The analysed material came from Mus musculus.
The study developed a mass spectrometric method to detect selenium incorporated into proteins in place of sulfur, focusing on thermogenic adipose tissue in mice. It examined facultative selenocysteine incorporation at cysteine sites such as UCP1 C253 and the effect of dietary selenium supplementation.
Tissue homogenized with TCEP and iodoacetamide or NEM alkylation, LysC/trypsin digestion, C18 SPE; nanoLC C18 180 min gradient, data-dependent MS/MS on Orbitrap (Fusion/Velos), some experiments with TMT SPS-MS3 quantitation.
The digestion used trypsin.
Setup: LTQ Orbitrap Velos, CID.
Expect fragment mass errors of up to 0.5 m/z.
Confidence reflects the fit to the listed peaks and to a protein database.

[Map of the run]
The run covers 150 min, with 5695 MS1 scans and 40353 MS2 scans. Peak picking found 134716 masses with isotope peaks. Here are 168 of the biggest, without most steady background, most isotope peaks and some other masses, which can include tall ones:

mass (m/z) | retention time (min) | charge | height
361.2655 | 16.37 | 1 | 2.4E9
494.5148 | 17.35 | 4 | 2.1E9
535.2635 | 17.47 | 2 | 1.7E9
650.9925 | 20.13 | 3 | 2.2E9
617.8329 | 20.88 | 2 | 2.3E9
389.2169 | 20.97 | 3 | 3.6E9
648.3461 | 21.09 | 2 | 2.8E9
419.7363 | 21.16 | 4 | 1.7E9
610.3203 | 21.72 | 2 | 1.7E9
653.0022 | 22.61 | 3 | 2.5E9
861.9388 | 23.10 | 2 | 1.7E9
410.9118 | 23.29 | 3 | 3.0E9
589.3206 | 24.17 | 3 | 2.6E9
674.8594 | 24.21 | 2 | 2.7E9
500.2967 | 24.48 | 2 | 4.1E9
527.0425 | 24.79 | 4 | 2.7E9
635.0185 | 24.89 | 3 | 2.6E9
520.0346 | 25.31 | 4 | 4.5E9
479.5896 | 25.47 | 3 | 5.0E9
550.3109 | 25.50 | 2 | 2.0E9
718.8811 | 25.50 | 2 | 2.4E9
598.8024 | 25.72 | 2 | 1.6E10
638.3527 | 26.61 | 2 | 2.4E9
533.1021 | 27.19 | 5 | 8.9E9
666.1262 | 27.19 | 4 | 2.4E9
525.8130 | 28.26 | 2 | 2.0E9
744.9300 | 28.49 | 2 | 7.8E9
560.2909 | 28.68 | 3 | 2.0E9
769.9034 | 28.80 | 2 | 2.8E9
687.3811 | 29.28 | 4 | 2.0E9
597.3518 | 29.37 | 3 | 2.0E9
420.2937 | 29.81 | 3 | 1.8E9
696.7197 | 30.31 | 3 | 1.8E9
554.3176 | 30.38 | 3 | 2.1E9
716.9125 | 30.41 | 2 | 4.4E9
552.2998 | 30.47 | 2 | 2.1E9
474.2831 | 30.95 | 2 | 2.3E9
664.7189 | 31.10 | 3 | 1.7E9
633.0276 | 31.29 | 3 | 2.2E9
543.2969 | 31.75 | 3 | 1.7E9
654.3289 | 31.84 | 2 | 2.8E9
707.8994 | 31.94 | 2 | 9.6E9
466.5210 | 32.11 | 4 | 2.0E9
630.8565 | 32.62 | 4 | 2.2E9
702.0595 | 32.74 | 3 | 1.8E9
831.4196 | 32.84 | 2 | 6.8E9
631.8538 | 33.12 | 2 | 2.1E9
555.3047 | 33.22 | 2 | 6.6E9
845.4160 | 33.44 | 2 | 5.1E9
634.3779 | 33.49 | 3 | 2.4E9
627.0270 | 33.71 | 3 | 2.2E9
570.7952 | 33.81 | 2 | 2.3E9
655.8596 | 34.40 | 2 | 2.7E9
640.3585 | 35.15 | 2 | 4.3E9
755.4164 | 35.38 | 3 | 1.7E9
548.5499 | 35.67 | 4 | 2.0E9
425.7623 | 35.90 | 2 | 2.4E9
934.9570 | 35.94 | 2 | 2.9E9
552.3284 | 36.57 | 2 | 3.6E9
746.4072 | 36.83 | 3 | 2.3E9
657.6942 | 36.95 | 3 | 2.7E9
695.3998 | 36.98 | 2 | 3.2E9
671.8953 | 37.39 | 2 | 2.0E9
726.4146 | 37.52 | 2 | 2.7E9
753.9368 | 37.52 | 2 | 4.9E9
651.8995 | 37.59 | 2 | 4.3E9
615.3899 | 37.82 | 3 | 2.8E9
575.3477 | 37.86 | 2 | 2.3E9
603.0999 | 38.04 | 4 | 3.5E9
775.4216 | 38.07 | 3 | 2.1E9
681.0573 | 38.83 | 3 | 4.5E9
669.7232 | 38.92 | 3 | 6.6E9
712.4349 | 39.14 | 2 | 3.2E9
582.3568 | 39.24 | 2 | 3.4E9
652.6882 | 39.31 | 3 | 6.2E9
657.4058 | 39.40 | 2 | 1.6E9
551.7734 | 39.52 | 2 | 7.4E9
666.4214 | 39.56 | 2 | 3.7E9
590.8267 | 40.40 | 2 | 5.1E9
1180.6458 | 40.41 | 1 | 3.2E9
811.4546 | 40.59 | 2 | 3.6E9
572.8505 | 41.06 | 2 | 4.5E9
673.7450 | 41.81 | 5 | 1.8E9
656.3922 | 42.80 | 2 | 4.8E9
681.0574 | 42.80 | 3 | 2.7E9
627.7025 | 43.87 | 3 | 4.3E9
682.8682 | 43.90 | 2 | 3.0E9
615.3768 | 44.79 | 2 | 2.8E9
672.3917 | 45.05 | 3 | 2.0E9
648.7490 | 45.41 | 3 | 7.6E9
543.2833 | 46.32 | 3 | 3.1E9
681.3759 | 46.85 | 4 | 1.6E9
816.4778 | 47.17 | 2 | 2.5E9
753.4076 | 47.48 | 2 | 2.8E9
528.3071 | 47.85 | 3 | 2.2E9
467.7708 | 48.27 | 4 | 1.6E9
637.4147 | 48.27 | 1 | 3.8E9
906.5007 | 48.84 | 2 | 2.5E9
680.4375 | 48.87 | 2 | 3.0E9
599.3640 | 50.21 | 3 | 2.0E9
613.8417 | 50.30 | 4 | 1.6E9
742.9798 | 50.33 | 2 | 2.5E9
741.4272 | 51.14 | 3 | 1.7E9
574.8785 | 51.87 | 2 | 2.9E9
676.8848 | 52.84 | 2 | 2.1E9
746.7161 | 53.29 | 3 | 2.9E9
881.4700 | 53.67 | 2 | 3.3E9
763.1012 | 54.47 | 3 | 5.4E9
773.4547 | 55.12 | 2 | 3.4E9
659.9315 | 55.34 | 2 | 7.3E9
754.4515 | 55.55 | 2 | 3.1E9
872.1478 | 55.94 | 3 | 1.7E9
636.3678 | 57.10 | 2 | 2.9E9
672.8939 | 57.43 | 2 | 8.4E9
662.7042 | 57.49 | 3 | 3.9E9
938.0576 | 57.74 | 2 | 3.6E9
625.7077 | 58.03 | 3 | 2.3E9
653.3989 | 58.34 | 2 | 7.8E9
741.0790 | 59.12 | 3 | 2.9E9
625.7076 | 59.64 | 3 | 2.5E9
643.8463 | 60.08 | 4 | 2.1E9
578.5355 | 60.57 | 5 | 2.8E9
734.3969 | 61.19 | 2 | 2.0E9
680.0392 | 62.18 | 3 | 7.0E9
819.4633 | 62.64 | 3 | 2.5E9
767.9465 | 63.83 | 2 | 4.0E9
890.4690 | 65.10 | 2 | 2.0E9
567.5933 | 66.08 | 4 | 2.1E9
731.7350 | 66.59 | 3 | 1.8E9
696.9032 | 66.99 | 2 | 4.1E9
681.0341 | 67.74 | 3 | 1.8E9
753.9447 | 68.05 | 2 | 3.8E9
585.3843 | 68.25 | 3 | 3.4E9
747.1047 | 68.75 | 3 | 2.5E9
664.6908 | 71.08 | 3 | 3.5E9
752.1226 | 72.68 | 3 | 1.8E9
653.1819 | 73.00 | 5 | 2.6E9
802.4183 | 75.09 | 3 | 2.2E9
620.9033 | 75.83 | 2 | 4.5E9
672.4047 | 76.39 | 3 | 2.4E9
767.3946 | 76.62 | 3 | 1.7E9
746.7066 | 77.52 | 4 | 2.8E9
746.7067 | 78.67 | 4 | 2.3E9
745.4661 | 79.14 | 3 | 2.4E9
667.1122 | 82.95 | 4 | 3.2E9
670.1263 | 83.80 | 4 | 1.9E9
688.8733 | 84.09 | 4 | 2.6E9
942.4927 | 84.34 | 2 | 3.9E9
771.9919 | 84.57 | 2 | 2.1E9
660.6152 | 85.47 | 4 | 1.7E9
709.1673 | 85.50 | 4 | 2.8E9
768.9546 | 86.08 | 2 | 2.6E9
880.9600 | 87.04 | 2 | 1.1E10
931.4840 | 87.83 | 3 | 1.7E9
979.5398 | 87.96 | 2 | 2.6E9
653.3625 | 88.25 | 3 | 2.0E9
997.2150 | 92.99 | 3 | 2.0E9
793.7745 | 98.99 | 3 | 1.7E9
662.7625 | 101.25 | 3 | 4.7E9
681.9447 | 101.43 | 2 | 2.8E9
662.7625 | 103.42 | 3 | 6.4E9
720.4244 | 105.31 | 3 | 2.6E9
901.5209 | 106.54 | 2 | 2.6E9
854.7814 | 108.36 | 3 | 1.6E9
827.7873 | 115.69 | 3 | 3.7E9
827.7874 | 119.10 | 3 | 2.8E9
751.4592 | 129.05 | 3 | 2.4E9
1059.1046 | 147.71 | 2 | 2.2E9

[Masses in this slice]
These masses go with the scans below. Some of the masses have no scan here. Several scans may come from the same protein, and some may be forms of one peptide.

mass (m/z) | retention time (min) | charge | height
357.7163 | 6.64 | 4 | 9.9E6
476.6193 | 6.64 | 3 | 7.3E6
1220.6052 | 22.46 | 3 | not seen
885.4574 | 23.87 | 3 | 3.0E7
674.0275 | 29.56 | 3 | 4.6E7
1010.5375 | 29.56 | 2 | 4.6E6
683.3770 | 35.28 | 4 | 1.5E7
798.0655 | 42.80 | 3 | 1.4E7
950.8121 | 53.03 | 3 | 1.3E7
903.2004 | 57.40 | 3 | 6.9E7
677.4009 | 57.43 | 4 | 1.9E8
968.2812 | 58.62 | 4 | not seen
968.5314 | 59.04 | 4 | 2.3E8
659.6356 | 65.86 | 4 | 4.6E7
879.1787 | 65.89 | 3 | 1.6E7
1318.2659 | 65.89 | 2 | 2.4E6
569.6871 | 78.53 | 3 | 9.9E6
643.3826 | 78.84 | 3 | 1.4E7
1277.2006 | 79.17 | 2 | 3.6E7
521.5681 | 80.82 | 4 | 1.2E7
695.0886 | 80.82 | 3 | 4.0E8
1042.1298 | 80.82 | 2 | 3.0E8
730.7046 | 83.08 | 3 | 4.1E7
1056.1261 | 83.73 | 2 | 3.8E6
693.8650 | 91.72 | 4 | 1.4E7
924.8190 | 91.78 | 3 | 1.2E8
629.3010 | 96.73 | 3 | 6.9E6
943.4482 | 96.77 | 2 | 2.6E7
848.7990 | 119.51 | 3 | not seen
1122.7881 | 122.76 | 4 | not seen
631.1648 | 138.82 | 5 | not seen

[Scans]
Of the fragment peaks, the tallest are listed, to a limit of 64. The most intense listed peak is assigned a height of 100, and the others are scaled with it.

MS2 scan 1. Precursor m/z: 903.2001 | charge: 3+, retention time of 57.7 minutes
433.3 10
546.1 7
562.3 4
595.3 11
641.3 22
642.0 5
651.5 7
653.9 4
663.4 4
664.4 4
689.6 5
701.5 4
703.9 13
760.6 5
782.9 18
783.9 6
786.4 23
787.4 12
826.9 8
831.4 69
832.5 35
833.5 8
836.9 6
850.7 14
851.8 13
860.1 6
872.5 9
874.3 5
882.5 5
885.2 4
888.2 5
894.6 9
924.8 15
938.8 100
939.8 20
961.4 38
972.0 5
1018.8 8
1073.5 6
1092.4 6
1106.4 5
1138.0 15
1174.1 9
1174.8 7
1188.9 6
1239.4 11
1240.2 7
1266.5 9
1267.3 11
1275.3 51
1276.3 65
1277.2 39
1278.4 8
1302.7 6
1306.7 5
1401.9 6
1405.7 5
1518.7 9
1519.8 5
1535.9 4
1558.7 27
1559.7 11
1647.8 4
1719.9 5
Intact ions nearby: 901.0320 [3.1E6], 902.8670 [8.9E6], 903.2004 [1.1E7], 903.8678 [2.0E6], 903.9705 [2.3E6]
Interpretation: [+229.1629]-MYFDK[+229.1629]YVLK[+229.1629]PATEGK[+229.1629] isolated at M+1 (0.99)
Source protein: ATPase family AAA domain-containing protein 3A (Atad3a, Q925I1)
Peak labels:
938.8 → b9^2
831.4 → y6
961.4 → y11^2
832.5 → y6 iso1
786.4 → b4
641.3 → y11^3
782.9 → y10^2 or y14^3
1138.0 → b13^2
787.4 → b4 iso1
595.3 → y7^2
433.3 → y2
1518.7 → b8
1174.1 → y14^2
1018.8 → y12^2
651.5 → y8^2
1092.4 → y13^2
1188.9 → y7
1405.7 → b7
1519.8 → b8 iso1
1306.7 → b6
653.9 → b6^2
562.3 → y3
663.4 → y4

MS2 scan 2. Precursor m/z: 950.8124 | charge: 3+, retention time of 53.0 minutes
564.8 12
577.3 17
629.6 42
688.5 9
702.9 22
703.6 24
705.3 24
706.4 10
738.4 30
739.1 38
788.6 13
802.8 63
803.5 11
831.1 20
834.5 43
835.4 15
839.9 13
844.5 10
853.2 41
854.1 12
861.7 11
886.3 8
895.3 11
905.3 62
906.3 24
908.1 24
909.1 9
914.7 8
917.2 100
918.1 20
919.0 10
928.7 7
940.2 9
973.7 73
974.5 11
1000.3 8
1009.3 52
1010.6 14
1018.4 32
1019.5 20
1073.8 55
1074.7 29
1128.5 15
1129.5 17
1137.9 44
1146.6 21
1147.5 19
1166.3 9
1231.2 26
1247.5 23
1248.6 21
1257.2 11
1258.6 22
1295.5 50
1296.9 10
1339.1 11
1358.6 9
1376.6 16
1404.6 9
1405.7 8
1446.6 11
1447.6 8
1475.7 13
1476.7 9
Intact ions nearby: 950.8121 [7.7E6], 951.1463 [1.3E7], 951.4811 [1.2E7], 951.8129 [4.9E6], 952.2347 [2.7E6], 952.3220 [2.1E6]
Interpretation: [+229.1629]-QRETEAALEFAQTQLAEQGEESR (0.99)
Source protein: Glucose-induced degradation protein 8 homolog (Gid8, Q9D7M1)
Peak labels:
917.2 → b14^2
973.7 → b15^2
802.8 → b12^2
905.3 → y8
1073.8 → b17^2
1009.3 → b16^2
1295.5 → b21^2
1137.9 → b18^2
834.5 → y7
629.6 → b9^2
853.2 → b13^2
1018.4 → y9
738.4 → b11^2
906.3 → y8 iso1
705.3 → y6
908.1 → b14-18^2
1247.5 → y11
702.9 → b10^2
1146.6 → y10
1248.6 → y11 iso1
1019.5 → y9 iso1
1147.5 → y10 iso1
577.3 → y5
1376.6 → a10
835.4 → y7 iso1
1475.7 → b11
564.8 → b8^2
1446.6 → y13
706.4 → y6 iso1
1476.7 → b11 iso1
1404.6 → b10
1358.6 → y12-17
688.5 → y12^2
1166.3 → b19^2
1405.7 → b10 iso1
1447.6 → y13 iso1

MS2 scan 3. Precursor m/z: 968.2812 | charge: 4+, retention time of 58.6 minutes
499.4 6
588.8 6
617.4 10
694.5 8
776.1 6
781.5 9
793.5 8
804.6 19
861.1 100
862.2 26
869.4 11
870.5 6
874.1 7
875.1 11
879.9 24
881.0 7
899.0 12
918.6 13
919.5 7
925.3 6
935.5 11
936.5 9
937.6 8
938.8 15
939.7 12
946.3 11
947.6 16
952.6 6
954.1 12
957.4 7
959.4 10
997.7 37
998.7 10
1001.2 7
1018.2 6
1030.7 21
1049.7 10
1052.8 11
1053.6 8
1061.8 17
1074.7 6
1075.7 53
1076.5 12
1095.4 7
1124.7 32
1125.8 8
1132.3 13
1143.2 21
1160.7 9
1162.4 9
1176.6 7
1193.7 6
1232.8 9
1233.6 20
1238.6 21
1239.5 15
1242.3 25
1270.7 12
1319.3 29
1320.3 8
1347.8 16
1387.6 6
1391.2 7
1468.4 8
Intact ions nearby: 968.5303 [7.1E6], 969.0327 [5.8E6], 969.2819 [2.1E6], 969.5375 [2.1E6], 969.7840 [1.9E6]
Interpretation: [+229.1629]-RIPGAGPGPGSGPGPTYQSADLGPTLLTRPGQPTLTR (0.99)
Source protein: Peroxisomal membrane protein PEX13 (Pex13, Q9D0K1)
Peak labels:
861.1 → y16^2
1075.7 → b21^2
997.7 → y19^2
1124.7 → y35^3
1319.3 → y25^2
1242.3 → y23^2
879.9 → y25^3
1143.2 → y21^2
1030.7 → y31^3
1233.6 → b12
804.6 → y15^2
1061.8 → y20^2
1347.8 → y26^2
938.8 → b18^2
918.6 → b8-17 or y17^2
1132.3 → b22^2
1270.7 → y24^2
954.1 → y18^2
899.0 → y26^3
935.5 → b8
875.1 → b17^2
869.4 → y8
1052.8 → b31^3 or y20-18^2
617.4 → b12^2
1049.7 → y32^3
781.5 → b6
1232.8 → b36^3
1160.7 → b23^2
1162.4 → y36^3
936.5 → b8 iso1
694.5 → b14^2
793.5 → b16^2
1468.4 → y29^2
1391.2 → y27^2
1176.6 → b11
588.8 → b11^2
870.5 → y8 iso1
499.4 → b2
1018.2 → b20^2
1193.7 → y22^2
1387.6 → b14
776.1 → y14^2

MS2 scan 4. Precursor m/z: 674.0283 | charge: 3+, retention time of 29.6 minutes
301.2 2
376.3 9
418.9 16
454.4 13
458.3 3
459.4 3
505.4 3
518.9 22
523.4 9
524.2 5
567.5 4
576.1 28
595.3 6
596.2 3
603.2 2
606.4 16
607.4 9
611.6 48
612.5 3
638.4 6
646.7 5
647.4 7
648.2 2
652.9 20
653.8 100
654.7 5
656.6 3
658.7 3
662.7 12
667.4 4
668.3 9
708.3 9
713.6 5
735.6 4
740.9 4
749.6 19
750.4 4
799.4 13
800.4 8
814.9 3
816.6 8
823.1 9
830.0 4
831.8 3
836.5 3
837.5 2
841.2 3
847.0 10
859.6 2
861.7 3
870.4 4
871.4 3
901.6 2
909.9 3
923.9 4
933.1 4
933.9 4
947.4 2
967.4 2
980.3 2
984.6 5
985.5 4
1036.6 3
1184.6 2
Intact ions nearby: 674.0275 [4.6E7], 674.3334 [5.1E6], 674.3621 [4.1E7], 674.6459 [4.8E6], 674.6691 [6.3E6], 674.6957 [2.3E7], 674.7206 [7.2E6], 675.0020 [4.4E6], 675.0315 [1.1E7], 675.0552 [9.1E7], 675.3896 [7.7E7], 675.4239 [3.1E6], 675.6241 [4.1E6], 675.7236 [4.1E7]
Interpretation: [+229.1629]-EVHIQAENAEFM[+15.9949]K[+229.1629] (0.99)
Source protein: Heme oxygenase 1 (Hmox1, P14901)
Peak labels:
611.6 → b9^2
576.1 → b8^2
518.9 → b7^2
749.6 → b11^2
418.9 → b5^2
454.4 → b6^2
799.4 → y4
708.3 → b4
376.3 → y1
523.4 → y2
668.3 → precursor-18^3
823.1 → b12^2
800.4 → y4 iso1
595.3 → b3
984.6 → y6
713.6 → y10^2
985.5 → y6 iso1
836.5 → b5
1036.6 → b7
458.3 → b2
596.2 → b3 iso1
1184.6 → y8

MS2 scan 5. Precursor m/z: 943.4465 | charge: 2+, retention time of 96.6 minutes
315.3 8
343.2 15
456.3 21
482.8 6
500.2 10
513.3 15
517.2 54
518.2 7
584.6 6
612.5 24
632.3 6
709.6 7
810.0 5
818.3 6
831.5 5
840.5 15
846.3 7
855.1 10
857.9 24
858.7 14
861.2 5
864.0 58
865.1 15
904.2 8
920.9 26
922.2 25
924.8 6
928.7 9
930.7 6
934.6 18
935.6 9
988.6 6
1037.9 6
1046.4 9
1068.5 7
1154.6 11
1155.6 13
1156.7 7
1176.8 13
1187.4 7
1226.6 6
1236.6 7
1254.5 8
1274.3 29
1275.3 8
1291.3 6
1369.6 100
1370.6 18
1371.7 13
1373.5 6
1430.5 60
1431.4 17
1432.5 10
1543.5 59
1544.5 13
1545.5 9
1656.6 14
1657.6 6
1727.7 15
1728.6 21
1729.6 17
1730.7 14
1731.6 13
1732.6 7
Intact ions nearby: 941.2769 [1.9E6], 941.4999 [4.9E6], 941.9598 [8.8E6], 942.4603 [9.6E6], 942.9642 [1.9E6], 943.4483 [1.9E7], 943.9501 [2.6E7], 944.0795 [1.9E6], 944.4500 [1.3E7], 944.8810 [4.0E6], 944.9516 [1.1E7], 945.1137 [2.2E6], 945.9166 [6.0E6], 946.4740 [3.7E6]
Interpretation: [+229.1629]-LLGVC[+125.0477]C[+125.0477]SVDNC[+125.0477]R (0.99)
Source protein: RNA-binding protein 47 (Rbm47, Q91WT8)
Peak labels:
1369.6 → b9
1430.5 → y10
1543.5 → y11
517.2 → y3
1274.3 → y8
612.5 → b4
456.3 → b2
934.6 → precursor-18^2
1370.6 → b9 iso1
1431.4 → y10 iso1
343.2 → b1
513.3 → b3
840.5 → b5
1155.6 → b7
1544.5 → y11 iso1
500.2 → y3-17
1046.4 → y7
1275.3 → y8 iso1
1254.5 → b8
315.3 → a1
1236.6 → b8-18
1156.7 → b7 iso1
1068.5 → b6
518.2 → y3 iso1
818.3 → y6
632.3 → y4
1373.5 → y9
1226.6 → a8

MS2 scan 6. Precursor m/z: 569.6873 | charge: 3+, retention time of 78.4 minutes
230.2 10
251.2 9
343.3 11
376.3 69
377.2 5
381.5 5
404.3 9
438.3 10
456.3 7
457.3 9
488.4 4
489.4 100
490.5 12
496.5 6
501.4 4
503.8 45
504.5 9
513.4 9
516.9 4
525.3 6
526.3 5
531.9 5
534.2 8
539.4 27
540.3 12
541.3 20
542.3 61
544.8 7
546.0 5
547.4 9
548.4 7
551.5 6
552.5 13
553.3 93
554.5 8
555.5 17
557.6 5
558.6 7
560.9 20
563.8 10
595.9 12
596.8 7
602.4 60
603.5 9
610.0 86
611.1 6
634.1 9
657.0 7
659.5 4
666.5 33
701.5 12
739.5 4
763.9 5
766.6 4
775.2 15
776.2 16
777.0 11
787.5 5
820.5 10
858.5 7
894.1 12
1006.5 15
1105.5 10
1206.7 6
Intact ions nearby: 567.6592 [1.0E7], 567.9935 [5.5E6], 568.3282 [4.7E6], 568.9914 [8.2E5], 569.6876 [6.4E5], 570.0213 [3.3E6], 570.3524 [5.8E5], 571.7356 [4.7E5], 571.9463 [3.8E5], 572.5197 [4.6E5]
Interpretation: [+229.1629]-RDIFGGMVLLK[+229.1629] (0.99)
Source protein: Long-chain fatty acid transport protein 4 (Slc27a4, Q91VE0)
Peak labels:
489.4 → y2
553.3 → b8^2
610.0 → b9^2
376.3 → y1
602.4 → y3
503.8 → b7^2
666.5 → b10^2
1006.5 → b7
701.5 → y4
490.5 → y2 iso1
1105.5 → b8
563.8 → precursor-18^3
438.3 → b6^2
251.2 → b2^2
603.5 → y3 iso1
547.4 → y8^2
858.5 → b6-17
1206.7 → y9
377.2 → y1 iso1

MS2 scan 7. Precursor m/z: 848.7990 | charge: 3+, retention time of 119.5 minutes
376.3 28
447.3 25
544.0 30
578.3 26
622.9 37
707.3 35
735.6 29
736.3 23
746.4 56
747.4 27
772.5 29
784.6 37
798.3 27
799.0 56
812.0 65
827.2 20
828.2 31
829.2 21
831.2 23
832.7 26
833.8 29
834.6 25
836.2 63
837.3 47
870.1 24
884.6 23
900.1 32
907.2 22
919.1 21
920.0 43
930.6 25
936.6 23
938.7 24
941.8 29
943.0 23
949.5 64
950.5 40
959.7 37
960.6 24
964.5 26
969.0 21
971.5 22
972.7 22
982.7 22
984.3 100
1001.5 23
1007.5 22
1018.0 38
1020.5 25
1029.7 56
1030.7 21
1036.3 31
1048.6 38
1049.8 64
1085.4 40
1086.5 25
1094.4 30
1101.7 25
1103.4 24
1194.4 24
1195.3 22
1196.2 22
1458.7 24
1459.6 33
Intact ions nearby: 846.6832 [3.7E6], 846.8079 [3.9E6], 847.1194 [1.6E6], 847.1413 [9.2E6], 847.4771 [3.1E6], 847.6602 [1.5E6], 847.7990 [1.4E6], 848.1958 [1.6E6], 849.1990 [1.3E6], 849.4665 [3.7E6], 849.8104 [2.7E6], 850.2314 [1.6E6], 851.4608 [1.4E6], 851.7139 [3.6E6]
Interpretation: [+229.1629]-LGMTNPPYILEHLEEMAK[+229.1629] (0.99)
Source protein: Threonylcarbamoyladenosine tRNA methylthiotransferase (Cdkal1, Q91WE6)
Peak labels:
984.3 → b15^2
949.5 → y6
1049.8 → b16^2
836.2 → y5
746.4 → b5
920.0 → b14^2
950.5 → y6 iso1
707.3 → y4
900.1 → y13^2
544.0 → y7^2
376.3 → y1
798.3 → b12^2
747.4 → b5 iso1
578.3 → y3
447.3 → y2
1101.7 → y17^2
1103.4 → b8
1458.7 → b11
1007.5 → y15^2

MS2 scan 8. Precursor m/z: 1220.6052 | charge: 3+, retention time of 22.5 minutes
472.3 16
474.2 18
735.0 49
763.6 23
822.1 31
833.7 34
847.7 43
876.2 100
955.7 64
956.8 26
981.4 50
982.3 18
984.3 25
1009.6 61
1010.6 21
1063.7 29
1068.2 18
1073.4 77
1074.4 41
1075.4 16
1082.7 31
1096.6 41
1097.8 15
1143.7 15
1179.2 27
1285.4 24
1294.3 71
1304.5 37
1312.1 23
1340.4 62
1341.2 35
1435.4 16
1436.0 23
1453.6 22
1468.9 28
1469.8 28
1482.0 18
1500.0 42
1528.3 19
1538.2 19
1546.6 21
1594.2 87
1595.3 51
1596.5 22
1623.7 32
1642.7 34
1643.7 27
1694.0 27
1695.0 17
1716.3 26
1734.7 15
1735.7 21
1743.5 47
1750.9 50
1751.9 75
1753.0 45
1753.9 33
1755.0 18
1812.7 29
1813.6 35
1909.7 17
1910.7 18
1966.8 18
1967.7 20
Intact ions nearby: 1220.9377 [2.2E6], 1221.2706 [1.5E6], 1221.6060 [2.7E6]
Interpretation: [+229.1629]-GGAGP[+15.9949]P[+15.9949]GP[+15.9949]EGGK[+229.1629]GPAGPP[+15.9949]GP[+15.9949]PGASGSP[+15.9949]GLQGMP[+15.9949]GER (0.50) / [+229.1629]-GGAGP[+15.9949]P[+15.9949]GP[+15.9949]EGGK[+229.1629]GPAGPP[+15.9949]GPP[+15.9949]GASGSP[+15.9949]GLQGM[+15.9949]PGER (0.20)
These differ only in where the modification sits.
Source protein: Collagen alpha-1(III) chain (Col3a1, P08121), if the peptide is right
Peak labels (best match):
876.2 → b16^2
1594.2 → b32^2
1073.4 → y10
1294.3 → b26^2
955.7 → y20^2
1009.6 → b19^2
981.4 → b18^2
1750.9 → b16
735.0 → b12^2
1743.5 → b35^2
847.7 → b15^2
1500.0 → b30^2
1074.4 → y10 iso1
1096.6 → y24^2
1304.5 → y13
1813.6 → y19 iso1
1642.7 → y17
1623.7 → y33^2
822.1 → y17^2
1082.7 → y33^3
1812.7 → y19
1063.7 → y32^3
1469.8 → b12 iso1
1468.9 → b12
1643.7 → y17 iso1
1694.0 → b15
984.3 → y21^2
1285.4 → b26-18^2 or b26-17^2
763.6 → b13^2
1436.0 → b29^2
1453.6 → y29^2
1967.7 → y21 iso1
1538.2 → y31^2
1528.3 → b31^2
1068.2 → y23^2
1910.7 → y20 iso1
1482.0 → y30^2
1966.8 → y21
474.2 → y4
1909.7 → y20
1695.0 → b15 iso1
472.3 → b4
1734.7 → b35-18^2 or b35-17^2

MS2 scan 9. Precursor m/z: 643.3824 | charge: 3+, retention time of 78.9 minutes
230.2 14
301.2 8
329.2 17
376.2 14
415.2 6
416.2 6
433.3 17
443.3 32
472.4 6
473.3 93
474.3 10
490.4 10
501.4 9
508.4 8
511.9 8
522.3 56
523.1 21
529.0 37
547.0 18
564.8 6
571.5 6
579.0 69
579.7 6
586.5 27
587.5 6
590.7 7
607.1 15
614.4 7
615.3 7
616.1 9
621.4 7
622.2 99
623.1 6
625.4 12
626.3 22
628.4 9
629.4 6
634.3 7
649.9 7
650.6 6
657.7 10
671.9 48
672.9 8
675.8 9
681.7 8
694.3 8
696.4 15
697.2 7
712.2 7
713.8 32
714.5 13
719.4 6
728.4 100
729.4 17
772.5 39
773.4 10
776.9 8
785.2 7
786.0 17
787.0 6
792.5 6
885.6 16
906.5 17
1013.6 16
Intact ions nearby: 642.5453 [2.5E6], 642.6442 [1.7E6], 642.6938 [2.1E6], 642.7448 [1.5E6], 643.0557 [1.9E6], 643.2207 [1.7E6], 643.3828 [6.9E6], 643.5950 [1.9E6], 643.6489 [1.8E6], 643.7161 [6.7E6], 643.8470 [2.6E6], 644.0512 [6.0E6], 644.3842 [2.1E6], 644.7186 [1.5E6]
Interpretation: [+229.1629]-M[+15.9949]PLYGVHLWLPK[+229.1629] (0.99)
Source protein: NADH-ubiquinone oxidoreductase chain 4 (Mtnd4, P03911)
Peak labels:
473.3 → y2
579.0 → b8^2
522.3 → b7^2
772.5 → y4
443.3 → y5^2
586.5 → y3
906.5 → b6
885.6 → y5
376.2 → y1
773.4 → y4 iso1
511.9 → y6^2
776.9 → b11^2 or y11^2
587.5 → y3 iso1

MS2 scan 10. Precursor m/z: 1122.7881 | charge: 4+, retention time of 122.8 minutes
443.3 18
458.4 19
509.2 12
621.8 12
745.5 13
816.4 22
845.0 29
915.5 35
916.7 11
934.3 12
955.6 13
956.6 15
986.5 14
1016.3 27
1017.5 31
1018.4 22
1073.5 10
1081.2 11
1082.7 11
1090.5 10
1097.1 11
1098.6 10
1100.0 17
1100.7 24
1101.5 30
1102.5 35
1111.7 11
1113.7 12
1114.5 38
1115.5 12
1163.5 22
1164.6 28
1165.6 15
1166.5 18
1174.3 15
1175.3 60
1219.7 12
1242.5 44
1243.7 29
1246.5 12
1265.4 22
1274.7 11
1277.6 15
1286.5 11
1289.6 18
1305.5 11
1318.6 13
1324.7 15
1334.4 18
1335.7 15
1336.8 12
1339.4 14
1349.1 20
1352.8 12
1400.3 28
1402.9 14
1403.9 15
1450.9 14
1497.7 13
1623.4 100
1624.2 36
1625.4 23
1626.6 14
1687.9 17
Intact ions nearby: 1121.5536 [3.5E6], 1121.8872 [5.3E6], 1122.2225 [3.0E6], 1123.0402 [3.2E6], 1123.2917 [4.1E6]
Interpretation: [+229.1629]-GGGGSAEAVAQQPSYVYSC[+125.0477]DPYTLAYYGYPYNALIGPNR isolated at M+1 (0.85) / [+229.1629]-GGGGSAEAVAQ[+0.9840]QPSYVYSC[+125.0477]DPYTLAYYGYPYNALIGPNR (0.05)
Deamidation and a 13C precursor both add about 1 Da.
Source protein: RNA-binding protein 47 (Rbm47, Q91WT8)
Peak labels (best match):
1623.4 → y27^2
1242.5 → b12
1114.5 → y10 or b11
915.5 → b9
1017.5 → y9
1243.7 → b12 iso1
1400.3 → y23^2
816.4 → b8
1018.4 → y9 iso1
443.3 → y4
1277.6 → y11
986.5 → b10
1318.6 → y22^2
745.5 → b7
1497.7 → y13
509.2 → y9^2

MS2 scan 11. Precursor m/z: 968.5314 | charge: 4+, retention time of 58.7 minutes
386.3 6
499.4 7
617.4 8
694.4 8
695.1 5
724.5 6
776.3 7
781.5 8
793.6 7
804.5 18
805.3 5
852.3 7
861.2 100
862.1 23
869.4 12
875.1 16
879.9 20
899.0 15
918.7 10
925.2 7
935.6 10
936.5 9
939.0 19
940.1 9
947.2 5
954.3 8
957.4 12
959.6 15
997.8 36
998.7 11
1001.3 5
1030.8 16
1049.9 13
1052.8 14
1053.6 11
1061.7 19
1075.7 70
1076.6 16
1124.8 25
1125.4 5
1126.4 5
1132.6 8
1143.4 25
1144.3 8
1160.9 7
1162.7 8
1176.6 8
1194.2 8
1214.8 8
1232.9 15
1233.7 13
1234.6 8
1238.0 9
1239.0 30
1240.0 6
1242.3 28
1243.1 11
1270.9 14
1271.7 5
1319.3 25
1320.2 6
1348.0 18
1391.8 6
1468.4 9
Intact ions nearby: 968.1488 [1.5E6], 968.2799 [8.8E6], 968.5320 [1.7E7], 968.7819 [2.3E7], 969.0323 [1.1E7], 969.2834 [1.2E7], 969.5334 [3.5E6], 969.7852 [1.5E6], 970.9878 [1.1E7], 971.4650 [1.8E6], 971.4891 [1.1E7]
Interpretation: [+229.1629]-RIPGAGPGPGSGPGPTYQSADLGPTLLTRPGQPTLTR isolated at M+1 (0.90)
Source protein: Peroxisomal membrane protein PEX13 (Pex13, Q9D0K1)
Peak labels:
861.2 → y16^2
1075.7 → b21^2
997.8 → y19^2
1242.3 → y23^2
1143.4 → y21^2
1319.3 → y25^2
1124.8 → y35^3
879.9 → y25^3
939.0 → b18^2
1061.7 → y20^2 or a10
804.5 → y15^2
1348.0 → y26^2
1030.8 → y31^3
875.1 → b17^2
899.0 → y26^3
1270.9 → y24^2
1052.8 → b31^3 or y20-18^2
1233.7 → b12
1049.9 → y32^3
869.4 → y8
935.6 → b8
918.7 → y17^2 or b8-17
1468.4 → y29^2
694.4 → b14^2
1234.6 → b12 iso1
617.4 → b12^2
1132.6 → b22^2
1162.7 → y36^3
781.5 → b6
1176.6 → b11
954.3 → y18^2
499.4 → b2
793.6 → b16^2
776.3 → y14^2
1160.9 → b23^2
386.3 → b1
724.5 → b5
1001.3 → b29^3
947.2 → y28^3

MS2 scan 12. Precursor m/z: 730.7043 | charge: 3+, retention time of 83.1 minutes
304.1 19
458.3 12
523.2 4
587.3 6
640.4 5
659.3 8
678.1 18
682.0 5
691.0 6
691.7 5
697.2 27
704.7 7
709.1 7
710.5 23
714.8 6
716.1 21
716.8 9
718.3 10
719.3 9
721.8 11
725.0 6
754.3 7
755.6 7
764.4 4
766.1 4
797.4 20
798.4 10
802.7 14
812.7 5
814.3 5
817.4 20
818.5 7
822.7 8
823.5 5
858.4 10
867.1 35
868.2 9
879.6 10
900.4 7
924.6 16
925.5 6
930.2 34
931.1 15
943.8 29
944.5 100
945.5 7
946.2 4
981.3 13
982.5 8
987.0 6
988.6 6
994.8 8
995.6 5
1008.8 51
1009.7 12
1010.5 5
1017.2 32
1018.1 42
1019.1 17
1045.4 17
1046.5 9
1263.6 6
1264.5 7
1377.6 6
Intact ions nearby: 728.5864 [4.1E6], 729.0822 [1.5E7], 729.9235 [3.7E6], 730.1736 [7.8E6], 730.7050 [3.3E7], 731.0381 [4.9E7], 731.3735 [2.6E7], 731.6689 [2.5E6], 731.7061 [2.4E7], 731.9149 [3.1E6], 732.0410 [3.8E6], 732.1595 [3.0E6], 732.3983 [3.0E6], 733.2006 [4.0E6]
Interpretation: [+229.1629]-IDEMVC[+125.0477]FALPQREER (0.99)
Source protein: ATPase family AAA domain-containing protein 3A (Atad3a, Q925I1)
Peak labels:
944.5 → b13^2
1008.8 → b14^2
867.1 → y13^2
797.4 → y6-17
817.4 → b5
304.1 → y2
1045.4 → b6
924.6 → y14^2
802.7 → y12^2
458.3 → b2
718.3 → b4
879.6 → b12^2
798.4 → y6-17 iso1
1046.5 → b6 iso1
818.5 → b5 iso1
587.3 → b3
1263.6 → b8
814.3 → y6

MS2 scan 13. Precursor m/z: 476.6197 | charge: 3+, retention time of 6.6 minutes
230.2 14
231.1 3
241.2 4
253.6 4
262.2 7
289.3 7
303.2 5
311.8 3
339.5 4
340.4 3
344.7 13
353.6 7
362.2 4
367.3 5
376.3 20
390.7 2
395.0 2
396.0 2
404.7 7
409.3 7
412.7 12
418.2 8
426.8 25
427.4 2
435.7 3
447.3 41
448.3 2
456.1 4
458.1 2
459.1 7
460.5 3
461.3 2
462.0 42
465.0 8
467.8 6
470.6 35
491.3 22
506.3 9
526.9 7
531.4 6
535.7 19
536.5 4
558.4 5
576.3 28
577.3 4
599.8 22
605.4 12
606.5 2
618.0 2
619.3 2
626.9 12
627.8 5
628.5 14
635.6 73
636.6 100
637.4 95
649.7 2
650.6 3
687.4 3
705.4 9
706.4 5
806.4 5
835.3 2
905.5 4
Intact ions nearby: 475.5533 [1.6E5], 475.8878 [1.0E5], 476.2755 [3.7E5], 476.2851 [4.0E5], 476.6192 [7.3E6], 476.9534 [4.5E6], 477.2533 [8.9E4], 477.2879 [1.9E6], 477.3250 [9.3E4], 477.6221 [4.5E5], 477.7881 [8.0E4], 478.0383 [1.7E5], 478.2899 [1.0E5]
Interpretation: [+229.1629]-HRVTEEAK[+229.1629] (0.99)
Source protein: Heme oxygenase 1 (Hmox1, P14901)
Peak labels:
447.3 → y2
470.6 → precursor-18^3
576.3 → y3
426.8 → b5^2
491.3 → b6^2
376.3 → y1
344.7 → y4-17^2 or y4-18^2
605.4 → b3-17
506.3 → b2-17
705.4 → y4
418.2 → b5-18^2 or b5-17^2
526.9 → b7^2
531.4 → y7^2
806.4 → y5
558.4 → y3-18
706.4 → y4 iso1
367.3 → b1
577.3 → y3 iso1
905.5 → y6
448.3 → y2 iso1
606.5 → b3-17 iso1

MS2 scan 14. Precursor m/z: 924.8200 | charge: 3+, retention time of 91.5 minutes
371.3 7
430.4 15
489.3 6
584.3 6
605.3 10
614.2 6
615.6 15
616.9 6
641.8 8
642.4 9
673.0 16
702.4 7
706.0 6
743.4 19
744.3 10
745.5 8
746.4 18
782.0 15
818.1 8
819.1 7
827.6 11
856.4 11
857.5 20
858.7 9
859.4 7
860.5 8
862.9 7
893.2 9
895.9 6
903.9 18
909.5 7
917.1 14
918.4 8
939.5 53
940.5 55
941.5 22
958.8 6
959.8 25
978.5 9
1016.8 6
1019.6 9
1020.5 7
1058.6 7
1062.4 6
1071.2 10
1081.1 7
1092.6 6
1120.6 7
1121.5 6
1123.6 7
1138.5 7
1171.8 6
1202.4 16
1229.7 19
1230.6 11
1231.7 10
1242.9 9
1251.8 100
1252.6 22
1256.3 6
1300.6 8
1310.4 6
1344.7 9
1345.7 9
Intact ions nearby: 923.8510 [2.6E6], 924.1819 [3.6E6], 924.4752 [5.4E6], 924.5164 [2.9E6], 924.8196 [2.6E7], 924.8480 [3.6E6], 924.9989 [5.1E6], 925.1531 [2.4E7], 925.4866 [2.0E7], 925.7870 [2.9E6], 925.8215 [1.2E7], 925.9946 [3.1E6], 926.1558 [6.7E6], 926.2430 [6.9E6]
Interpretation: [+229.1629]-SIPDTPVPTYQDPLYLEDQVPR (0.99)
Source protein: Receptor expression-enhancing protein 4 (Reep4, Q8K072)
Peak labels:
939.5 → b7
1229.7 → y10
743.4 → y6 or b5
673.0 → y11^2
615.6 → y10^2
430.4 → b2
1230.6 → y10 iso1
856.4 → y7
1071.2 → b17-18^2
1345.7 → y11 iso1
1019.6 → y8
1344.7 → y11
642.4 → b4
1300.6 → b10
371.3 → y3
1123.6 → y19^2
614.2 → y5
706.0 → b11-18^2

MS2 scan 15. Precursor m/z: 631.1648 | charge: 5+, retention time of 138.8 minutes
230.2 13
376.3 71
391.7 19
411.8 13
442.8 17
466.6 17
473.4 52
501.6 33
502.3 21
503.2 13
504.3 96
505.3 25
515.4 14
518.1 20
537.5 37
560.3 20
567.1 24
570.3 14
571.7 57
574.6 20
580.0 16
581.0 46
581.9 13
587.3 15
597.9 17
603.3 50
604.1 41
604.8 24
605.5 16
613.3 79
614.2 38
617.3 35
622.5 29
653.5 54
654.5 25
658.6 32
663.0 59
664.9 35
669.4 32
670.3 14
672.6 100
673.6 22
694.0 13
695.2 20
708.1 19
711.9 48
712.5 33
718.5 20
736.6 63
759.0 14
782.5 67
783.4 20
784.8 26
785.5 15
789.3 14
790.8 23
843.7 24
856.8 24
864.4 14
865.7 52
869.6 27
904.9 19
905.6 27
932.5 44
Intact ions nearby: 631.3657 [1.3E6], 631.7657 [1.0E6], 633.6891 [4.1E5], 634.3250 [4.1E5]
Interpretation: [+229.1629]-IPTAGIYGASYVPFAAPATATIATLQK[+229.1629] (0.90)
Source protein: RNA-binding protein 47 (Rbm47, Q91WT8)
Peak labels:
672.6 → y11^2
504.3 → y2
376.3 → y1
782.5 → b6
865.7 → y15^2
617.3 → y3
669.4 → b5
869.6 → b15^2
505.3 → y2 iso1
502.3 → y7^2 or b8^2
783.4 → b6 iso1
718.5 → y4
708.1 → y12^2
789.3 → y5
670.3 → b5 iso1

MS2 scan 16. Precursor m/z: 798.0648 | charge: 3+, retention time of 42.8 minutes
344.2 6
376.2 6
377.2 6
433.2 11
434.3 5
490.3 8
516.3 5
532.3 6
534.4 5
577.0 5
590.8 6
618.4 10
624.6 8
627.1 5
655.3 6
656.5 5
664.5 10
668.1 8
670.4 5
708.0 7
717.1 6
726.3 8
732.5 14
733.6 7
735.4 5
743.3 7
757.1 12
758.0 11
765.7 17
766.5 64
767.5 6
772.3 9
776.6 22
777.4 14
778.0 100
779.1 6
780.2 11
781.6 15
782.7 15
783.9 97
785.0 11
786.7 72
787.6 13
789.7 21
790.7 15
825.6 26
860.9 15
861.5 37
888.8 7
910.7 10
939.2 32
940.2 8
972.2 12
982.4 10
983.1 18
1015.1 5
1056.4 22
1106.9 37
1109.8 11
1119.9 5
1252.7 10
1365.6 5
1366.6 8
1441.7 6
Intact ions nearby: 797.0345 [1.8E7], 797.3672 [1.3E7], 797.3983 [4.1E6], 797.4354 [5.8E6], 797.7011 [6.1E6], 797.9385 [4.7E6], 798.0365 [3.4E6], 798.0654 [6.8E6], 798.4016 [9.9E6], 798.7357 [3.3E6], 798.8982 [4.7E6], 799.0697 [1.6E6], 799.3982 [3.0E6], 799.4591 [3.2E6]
Interpretation: no confident match

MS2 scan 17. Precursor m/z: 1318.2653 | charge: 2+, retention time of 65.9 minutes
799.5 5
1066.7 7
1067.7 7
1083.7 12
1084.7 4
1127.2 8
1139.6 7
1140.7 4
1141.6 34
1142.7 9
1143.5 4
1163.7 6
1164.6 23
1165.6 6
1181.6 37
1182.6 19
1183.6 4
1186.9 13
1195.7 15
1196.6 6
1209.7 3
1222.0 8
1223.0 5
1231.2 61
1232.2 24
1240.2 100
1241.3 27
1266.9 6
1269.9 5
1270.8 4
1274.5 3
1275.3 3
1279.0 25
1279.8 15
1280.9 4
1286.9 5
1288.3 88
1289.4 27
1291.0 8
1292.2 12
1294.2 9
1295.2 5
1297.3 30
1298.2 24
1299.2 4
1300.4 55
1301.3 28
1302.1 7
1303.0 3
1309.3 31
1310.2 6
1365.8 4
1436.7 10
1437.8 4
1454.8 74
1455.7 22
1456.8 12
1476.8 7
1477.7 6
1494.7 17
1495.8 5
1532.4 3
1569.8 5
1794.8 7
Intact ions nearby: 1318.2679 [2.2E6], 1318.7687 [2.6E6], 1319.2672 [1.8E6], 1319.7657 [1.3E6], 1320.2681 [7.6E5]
Interpretation: [+229.1629]-RLVSRPQDALEGVILSPSLEAR (0.90)
Source protein: ATPase family AAA domain-containing protein 3A (Atad3a, Q925I1)
Peak labels:
1454.8 → y14
1231.2 → b21^2
1181.6 → b8
1141.6 → y11
1309.3 → precursor-18^2
1164.6 → b8-17
1455.7 → y14 iso1
1182.6 → b8 iso1
1494.7 → b11
1195.7 → b20^2
1436.7 → y14-18
1142.7 → y11 iso1
1794.8 → y17
1476.8 → b11-18
1165.6 → b8-17 iso1
1163.7 → b8-18
1495.8 → b11 iso1
1569.8 → y15

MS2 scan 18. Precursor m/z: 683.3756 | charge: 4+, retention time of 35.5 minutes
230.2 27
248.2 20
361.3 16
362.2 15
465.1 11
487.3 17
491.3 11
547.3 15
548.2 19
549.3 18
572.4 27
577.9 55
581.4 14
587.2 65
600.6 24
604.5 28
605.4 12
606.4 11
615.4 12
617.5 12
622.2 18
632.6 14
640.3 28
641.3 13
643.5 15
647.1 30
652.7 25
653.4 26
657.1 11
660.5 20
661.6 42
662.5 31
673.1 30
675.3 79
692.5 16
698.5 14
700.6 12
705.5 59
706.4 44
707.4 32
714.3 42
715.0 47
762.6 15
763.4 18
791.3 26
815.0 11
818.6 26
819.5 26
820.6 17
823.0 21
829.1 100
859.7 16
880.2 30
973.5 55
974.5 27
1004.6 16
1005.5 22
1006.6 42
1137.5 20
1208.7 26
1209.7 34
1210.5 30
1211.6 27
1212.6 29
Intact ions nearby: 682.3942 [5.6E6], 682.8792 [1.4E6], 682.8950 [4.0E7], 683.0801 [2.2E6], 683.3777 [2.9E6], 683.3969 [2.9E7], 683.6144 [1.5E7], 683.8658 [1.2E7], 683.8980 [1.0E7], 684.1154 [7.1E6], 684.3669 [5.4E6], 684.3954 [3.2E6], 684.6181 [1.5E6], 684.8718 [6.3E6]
Interpretation: not identified

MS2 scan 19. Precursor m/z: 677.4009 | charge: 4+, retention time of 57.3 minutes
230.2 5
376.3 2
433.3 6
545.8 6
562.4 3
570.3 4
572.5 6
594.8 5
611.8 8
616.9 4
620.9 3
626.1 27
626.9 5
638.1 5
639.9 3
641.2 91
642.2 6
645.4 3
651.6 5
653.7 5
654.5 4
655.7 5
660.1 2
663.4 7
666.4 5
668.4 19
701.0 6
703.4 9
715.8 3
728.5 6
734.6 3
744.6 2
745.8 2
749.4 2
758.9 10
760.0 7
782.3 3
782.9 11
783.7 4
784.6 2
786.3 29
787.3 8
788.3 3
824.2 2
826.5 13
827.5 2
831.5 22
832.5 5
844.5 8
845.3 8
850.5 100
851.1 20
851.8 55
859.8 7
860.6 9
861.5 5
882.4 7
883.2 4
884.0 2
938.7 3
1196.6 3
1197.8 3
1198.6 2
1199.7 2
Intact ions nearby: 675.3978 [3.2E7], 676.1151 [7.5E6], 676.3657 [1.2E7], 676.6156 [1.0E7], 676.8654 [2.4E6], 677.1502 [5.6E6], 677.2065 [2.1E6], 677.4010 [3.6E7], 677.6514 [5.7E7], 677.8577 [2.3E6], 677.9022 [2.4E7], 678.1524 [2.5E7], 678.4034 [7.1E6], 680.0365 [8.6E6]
Interpretation: [+229.1629]-MYFDK[+229.1629]YVLK[+229.1629]PATEGK[+229.1629] (0.99)
Source protein: ATPase family AAA domain-containing protein 3A (Atad3a, Q925I1)
Peak labels:
641.2 → y11^3
786.3 → b4
626.1 → b9^3
831.5 → y6
782.9 → y10^2 or y14^3
758.9 → b13^3
703.4 → b7^2
787.3 → b4 iso1
663.4 → y4
433.3 → y2
701.0 → y9^2
651.6 → y8^2
832.5 → y6 iso1
562.4 → y3
938.7 → b9^2
734.6 → y5
376.3 → y1

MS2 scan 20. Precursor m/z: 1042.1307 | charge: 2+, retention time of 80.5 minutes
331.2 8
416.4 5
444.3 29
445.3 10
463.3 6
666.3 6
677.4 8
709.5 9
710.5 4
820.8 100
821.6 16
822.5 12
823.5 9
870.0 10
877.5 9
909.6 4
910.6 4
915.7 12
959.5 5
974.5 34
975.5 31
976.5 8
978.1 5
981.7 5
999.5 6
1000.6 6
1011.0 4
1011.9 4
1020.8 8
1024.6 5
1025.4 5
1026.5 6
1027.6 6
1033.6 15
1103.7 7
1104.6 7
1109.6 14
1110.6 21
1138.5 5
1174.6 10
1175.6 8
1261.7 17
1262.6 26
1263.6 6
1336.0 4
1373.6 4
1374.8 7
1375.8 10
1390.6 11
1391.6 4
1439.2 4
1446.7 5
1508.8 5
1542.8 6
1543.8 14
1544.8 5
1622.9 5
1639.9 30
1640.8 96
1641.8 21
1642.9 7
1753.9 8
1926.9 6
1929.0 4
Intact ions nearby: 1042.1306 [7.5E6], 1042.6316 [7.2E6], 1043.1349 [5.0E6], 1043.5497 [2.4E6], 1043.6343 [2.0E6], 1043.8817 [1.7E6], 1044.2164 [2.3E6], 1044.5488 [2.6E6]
Interpretation: [+229.1629]-TLPPAISAEPSITLSK[+229.1629] (0.99)
Source protein: Protein LYRIC (Mtdh, Q80WJ7)
Peak labels:
820.8 → y14^2
974.5 → y7
1639.9 → y14
444.3 → b2
1261.7 → y10
1109.6 → b9
822.5 → b6
1174.6 → y9
709.5 → b5
877.5 → y6
331.2 → b1
677.4 → y4
1175.6 → y9 iso1
1103.7 → y8
1374.8 → y11
463.3 → y2
1542.8 → y13
416.4 → a2
1622.9 → y14-17
710.5 → b5 iso1
909.6 → b7

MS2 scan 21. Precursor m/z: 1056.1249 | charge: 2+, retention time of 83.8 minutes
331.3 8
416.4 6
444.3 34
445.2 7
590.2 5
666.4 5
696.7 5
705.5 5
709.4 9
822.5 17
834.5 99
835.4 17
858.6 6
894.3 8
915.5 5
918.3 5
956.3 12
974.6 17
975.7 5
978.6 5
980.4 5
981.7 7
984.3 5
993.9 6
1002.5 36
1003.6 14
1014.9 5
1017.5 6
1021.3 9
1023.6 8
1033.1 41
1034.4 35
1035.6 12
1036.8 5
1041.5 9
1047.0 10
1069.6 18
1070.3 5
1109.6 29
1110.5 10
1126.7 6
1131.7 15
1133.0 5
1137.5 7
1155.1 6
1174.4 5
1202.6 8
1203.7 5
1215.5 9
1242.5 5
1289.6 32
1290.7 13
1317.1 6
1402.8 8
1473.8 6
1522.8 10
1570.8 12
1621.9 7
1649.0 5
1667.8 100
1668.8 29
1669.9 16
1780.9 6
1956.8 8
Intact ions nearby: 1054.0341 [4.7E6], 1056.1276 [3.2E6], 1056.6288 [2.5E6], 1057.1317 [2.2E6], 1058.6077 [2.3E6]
Against scan 20, this peptide measures about 27.99 Da heavier. Recurring here: that scan's b1, b2, b5, b6 and b9. Moved by the same mass: that scan's y4 to 705.5, y7 to 1002.5, y8 to 1131.7, y9 to 1202.6, y10 to 1289.6.
Interpretation: [+229.1629]-TLPPAISAEPSIT[+27.9949]LSK[+229.1629] (0.65) / [+229.1629]-TLPPAISAEPS[+27.9949]ITLSK[+229.1629] (0.10) / [+229.1629]-TLPPAISAEPSITLS[+27.9949]K[+229.1629] (0.10)
These differ only in where the modification sits.
Source protein: Protein LYRIC (Mtdh, Q80WJ7)
Peak labels (best match):
1667.8 → y14
834.5 → y14^2
1002.5 → y7
444.3 → b2
1289.6 → y10
1668.8 → y14 iso1
1109.6 → b9
822.5 → b6
1131.7 → y8
1003.6 → y7 iso1
1290.7 → y10 iso1
1570.8 → y13
1047.0 → precursor-18^2
1110.5 → b9 iso1
709.4 → b5
331.3 → b1
1402.8 → y11
1202.6 → y9
1780.9 → y15
416.4 → a2
1473.8 → y12
1649.0 → b14
1203.7 → y9 iso1
705.5 → y4

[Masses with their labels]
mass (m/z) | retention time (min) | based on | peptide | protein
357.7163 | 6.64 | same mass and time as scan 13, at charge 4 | [+229.1629]-HRVTEEAK[+229.1629] | Hmox1
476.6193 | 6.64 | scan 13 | [+229.1629]-HRVTEEAK[+229.1629] | Hmox1
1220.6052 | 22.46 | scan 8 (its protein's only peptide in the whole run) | [+229.1629]-GGAGP[+15.9949]P[+15.9949]GP[+15.9949]EGGK[+229.1629]GPAGPP[+15.9949]GP[+15.9949]PGASGSP[+15.9949]GLQGMP[+15.9949]GER (uncertain) | Col3a1, if the peptide is right (rests on one peptide)
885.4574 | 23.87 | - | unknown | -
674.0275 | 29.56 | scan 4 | [+229.1629]-EVHIQAENAEFM[+15.9949]K[+229.1629] | Hmox1
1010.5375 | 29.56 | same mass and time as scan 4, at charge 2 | [+229.1629]-EVHIQAENAEFM[+15.9949]K[+229.1629] | Hmox1
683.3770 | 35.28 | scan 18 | unknown | -
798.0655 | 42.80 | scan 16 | unknown | -
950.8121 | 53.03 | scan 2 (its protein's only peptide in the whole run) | [+229.1629]-QRETEAALEFAQTQLAEQGEESR | Gid8 (rests on one peptide)
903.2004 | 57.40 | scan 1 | [+229.1629]-MYFDK[+229.1629]YVLK[+229.1629]PATEGK[+229.1629] isolated at M+1 | Atad3a
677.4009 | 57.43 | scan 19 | [+229.1629]-MYFDK[+229.1629]YVLK[+229.1629]PATEGK[+229.1629] | Atad3a
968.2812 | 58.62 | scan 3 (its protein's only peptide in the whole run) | [+229.1629]-RIPGAGPGPGSGPGPTYQSADLGPTLLTRPGQPTLTR | Pex13 (rests on one peptide)
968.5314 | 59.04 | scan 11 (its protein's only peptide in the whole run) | [+229.1629]-RIPGAGPGPGSGPGPTYQSADLGPTLLTRPGQPTLTR isolated at M+1 | Pex13 (rests on one peptide)
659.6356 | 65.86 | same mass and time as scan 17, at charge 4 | [+229.1629]-RLVSRPQDALEGVILSPSLEAR | Atad3a
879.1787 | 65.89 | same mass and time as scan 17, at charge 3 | [+229.1629]-RLVSRPQDALEGVILSPSLEAR | Atad3a
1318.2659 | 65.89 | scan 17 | [+229.1629]-RLVSRPQDALEGVILSPSLEAR | Atad3a
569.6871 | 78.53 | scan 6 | [+229.1629]-RDIFGGMVLLK[+229.1629] | Slc27a4
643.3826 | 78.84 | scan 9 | [+229.1629]-M[+15.9949]PLYGVHLWLPK[+229.1629] | Mtnd4
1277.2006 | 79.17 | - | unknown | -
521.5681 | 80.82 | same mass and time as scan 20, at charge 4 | [+229.1629]-TLPPAISAEPSITLSK[+229.1629] | Mtdh
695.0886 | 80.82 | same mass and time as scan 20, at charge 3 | [+229.1629]-TLPPAISAEPSITLSK[+229.1629] | Mtdh
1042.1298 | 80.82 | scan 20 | [+229.1629]-TLPPAISAEPSITLSK[+229.1629] | Mtdh
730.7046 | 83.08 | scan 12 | [+229.1629]-IDEMVC[+125.0477]FALPQREER | Atad3a
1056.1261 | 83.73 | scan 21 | [+229.1629]-TLPPAISAEPSIT[+27.9949]LSK[+229.1629] (site uncertain) | Mtdh
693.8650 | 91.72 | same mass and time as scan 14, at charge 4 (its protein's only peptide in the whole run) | [+229.1629]-SIPDTPVPTYQDPLYLEDQVPR | Reep4 (rests on one peptide)
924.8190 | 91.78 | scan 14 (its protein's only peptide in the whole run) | [+229.1629]-SIPDTPVPTYQDPLYLEDQVPR | Reep4 (rests on one peptide)
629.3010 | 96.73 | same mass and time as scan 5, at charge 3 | [+229.1629]-LLGVC[+125.0477]C[+125.0477]SVDNC[+125.0477]R | Rbm47
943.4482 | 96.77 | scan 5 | [+229.1629]-LLGVC[+125.0477]C[+125.0477]SVDNC[+125.0477]R | Rbm47
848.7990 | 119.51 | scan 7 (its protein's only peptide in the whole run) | [+229.1629]-LGMTNPPYILEHLEEMAK[+229.1629] | Cdkal1 (rests on one peptide)
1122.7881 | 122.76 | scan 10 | [+229.1629]-GGGGSAEAVAQQPSYVYSC[+125.0477]DPYTLAYYGYPYNALIGPNR isolated at M+1 | Rbm47
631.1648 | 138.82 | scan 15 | [+229.1629]-IPTAGIYGASYVPFAAPATATIATLQK[+229.1629] | Rbm47

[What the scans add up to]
- Scans 1, 12, 17 and 19: 3 peptides of ATPase family AAA domain-containing protein 3A (Atad3a, Q925I1). These scans cover residues 305-326, 466-480 and 486-500 of its 591 residues.
- Scans 4 and 13: 2 peptides of Heme oxygenase 1 (Hmox1, P14901). These scans cover residues 23-35 and 197-204 of its 289 residues.
- Scans 5, 10 and 15: 3 peptides of RNA-binding protein 47 (Rbm47, Q91WT8). These scans cover residues 141-152, 333-371 and 531-557 of its 590 residues.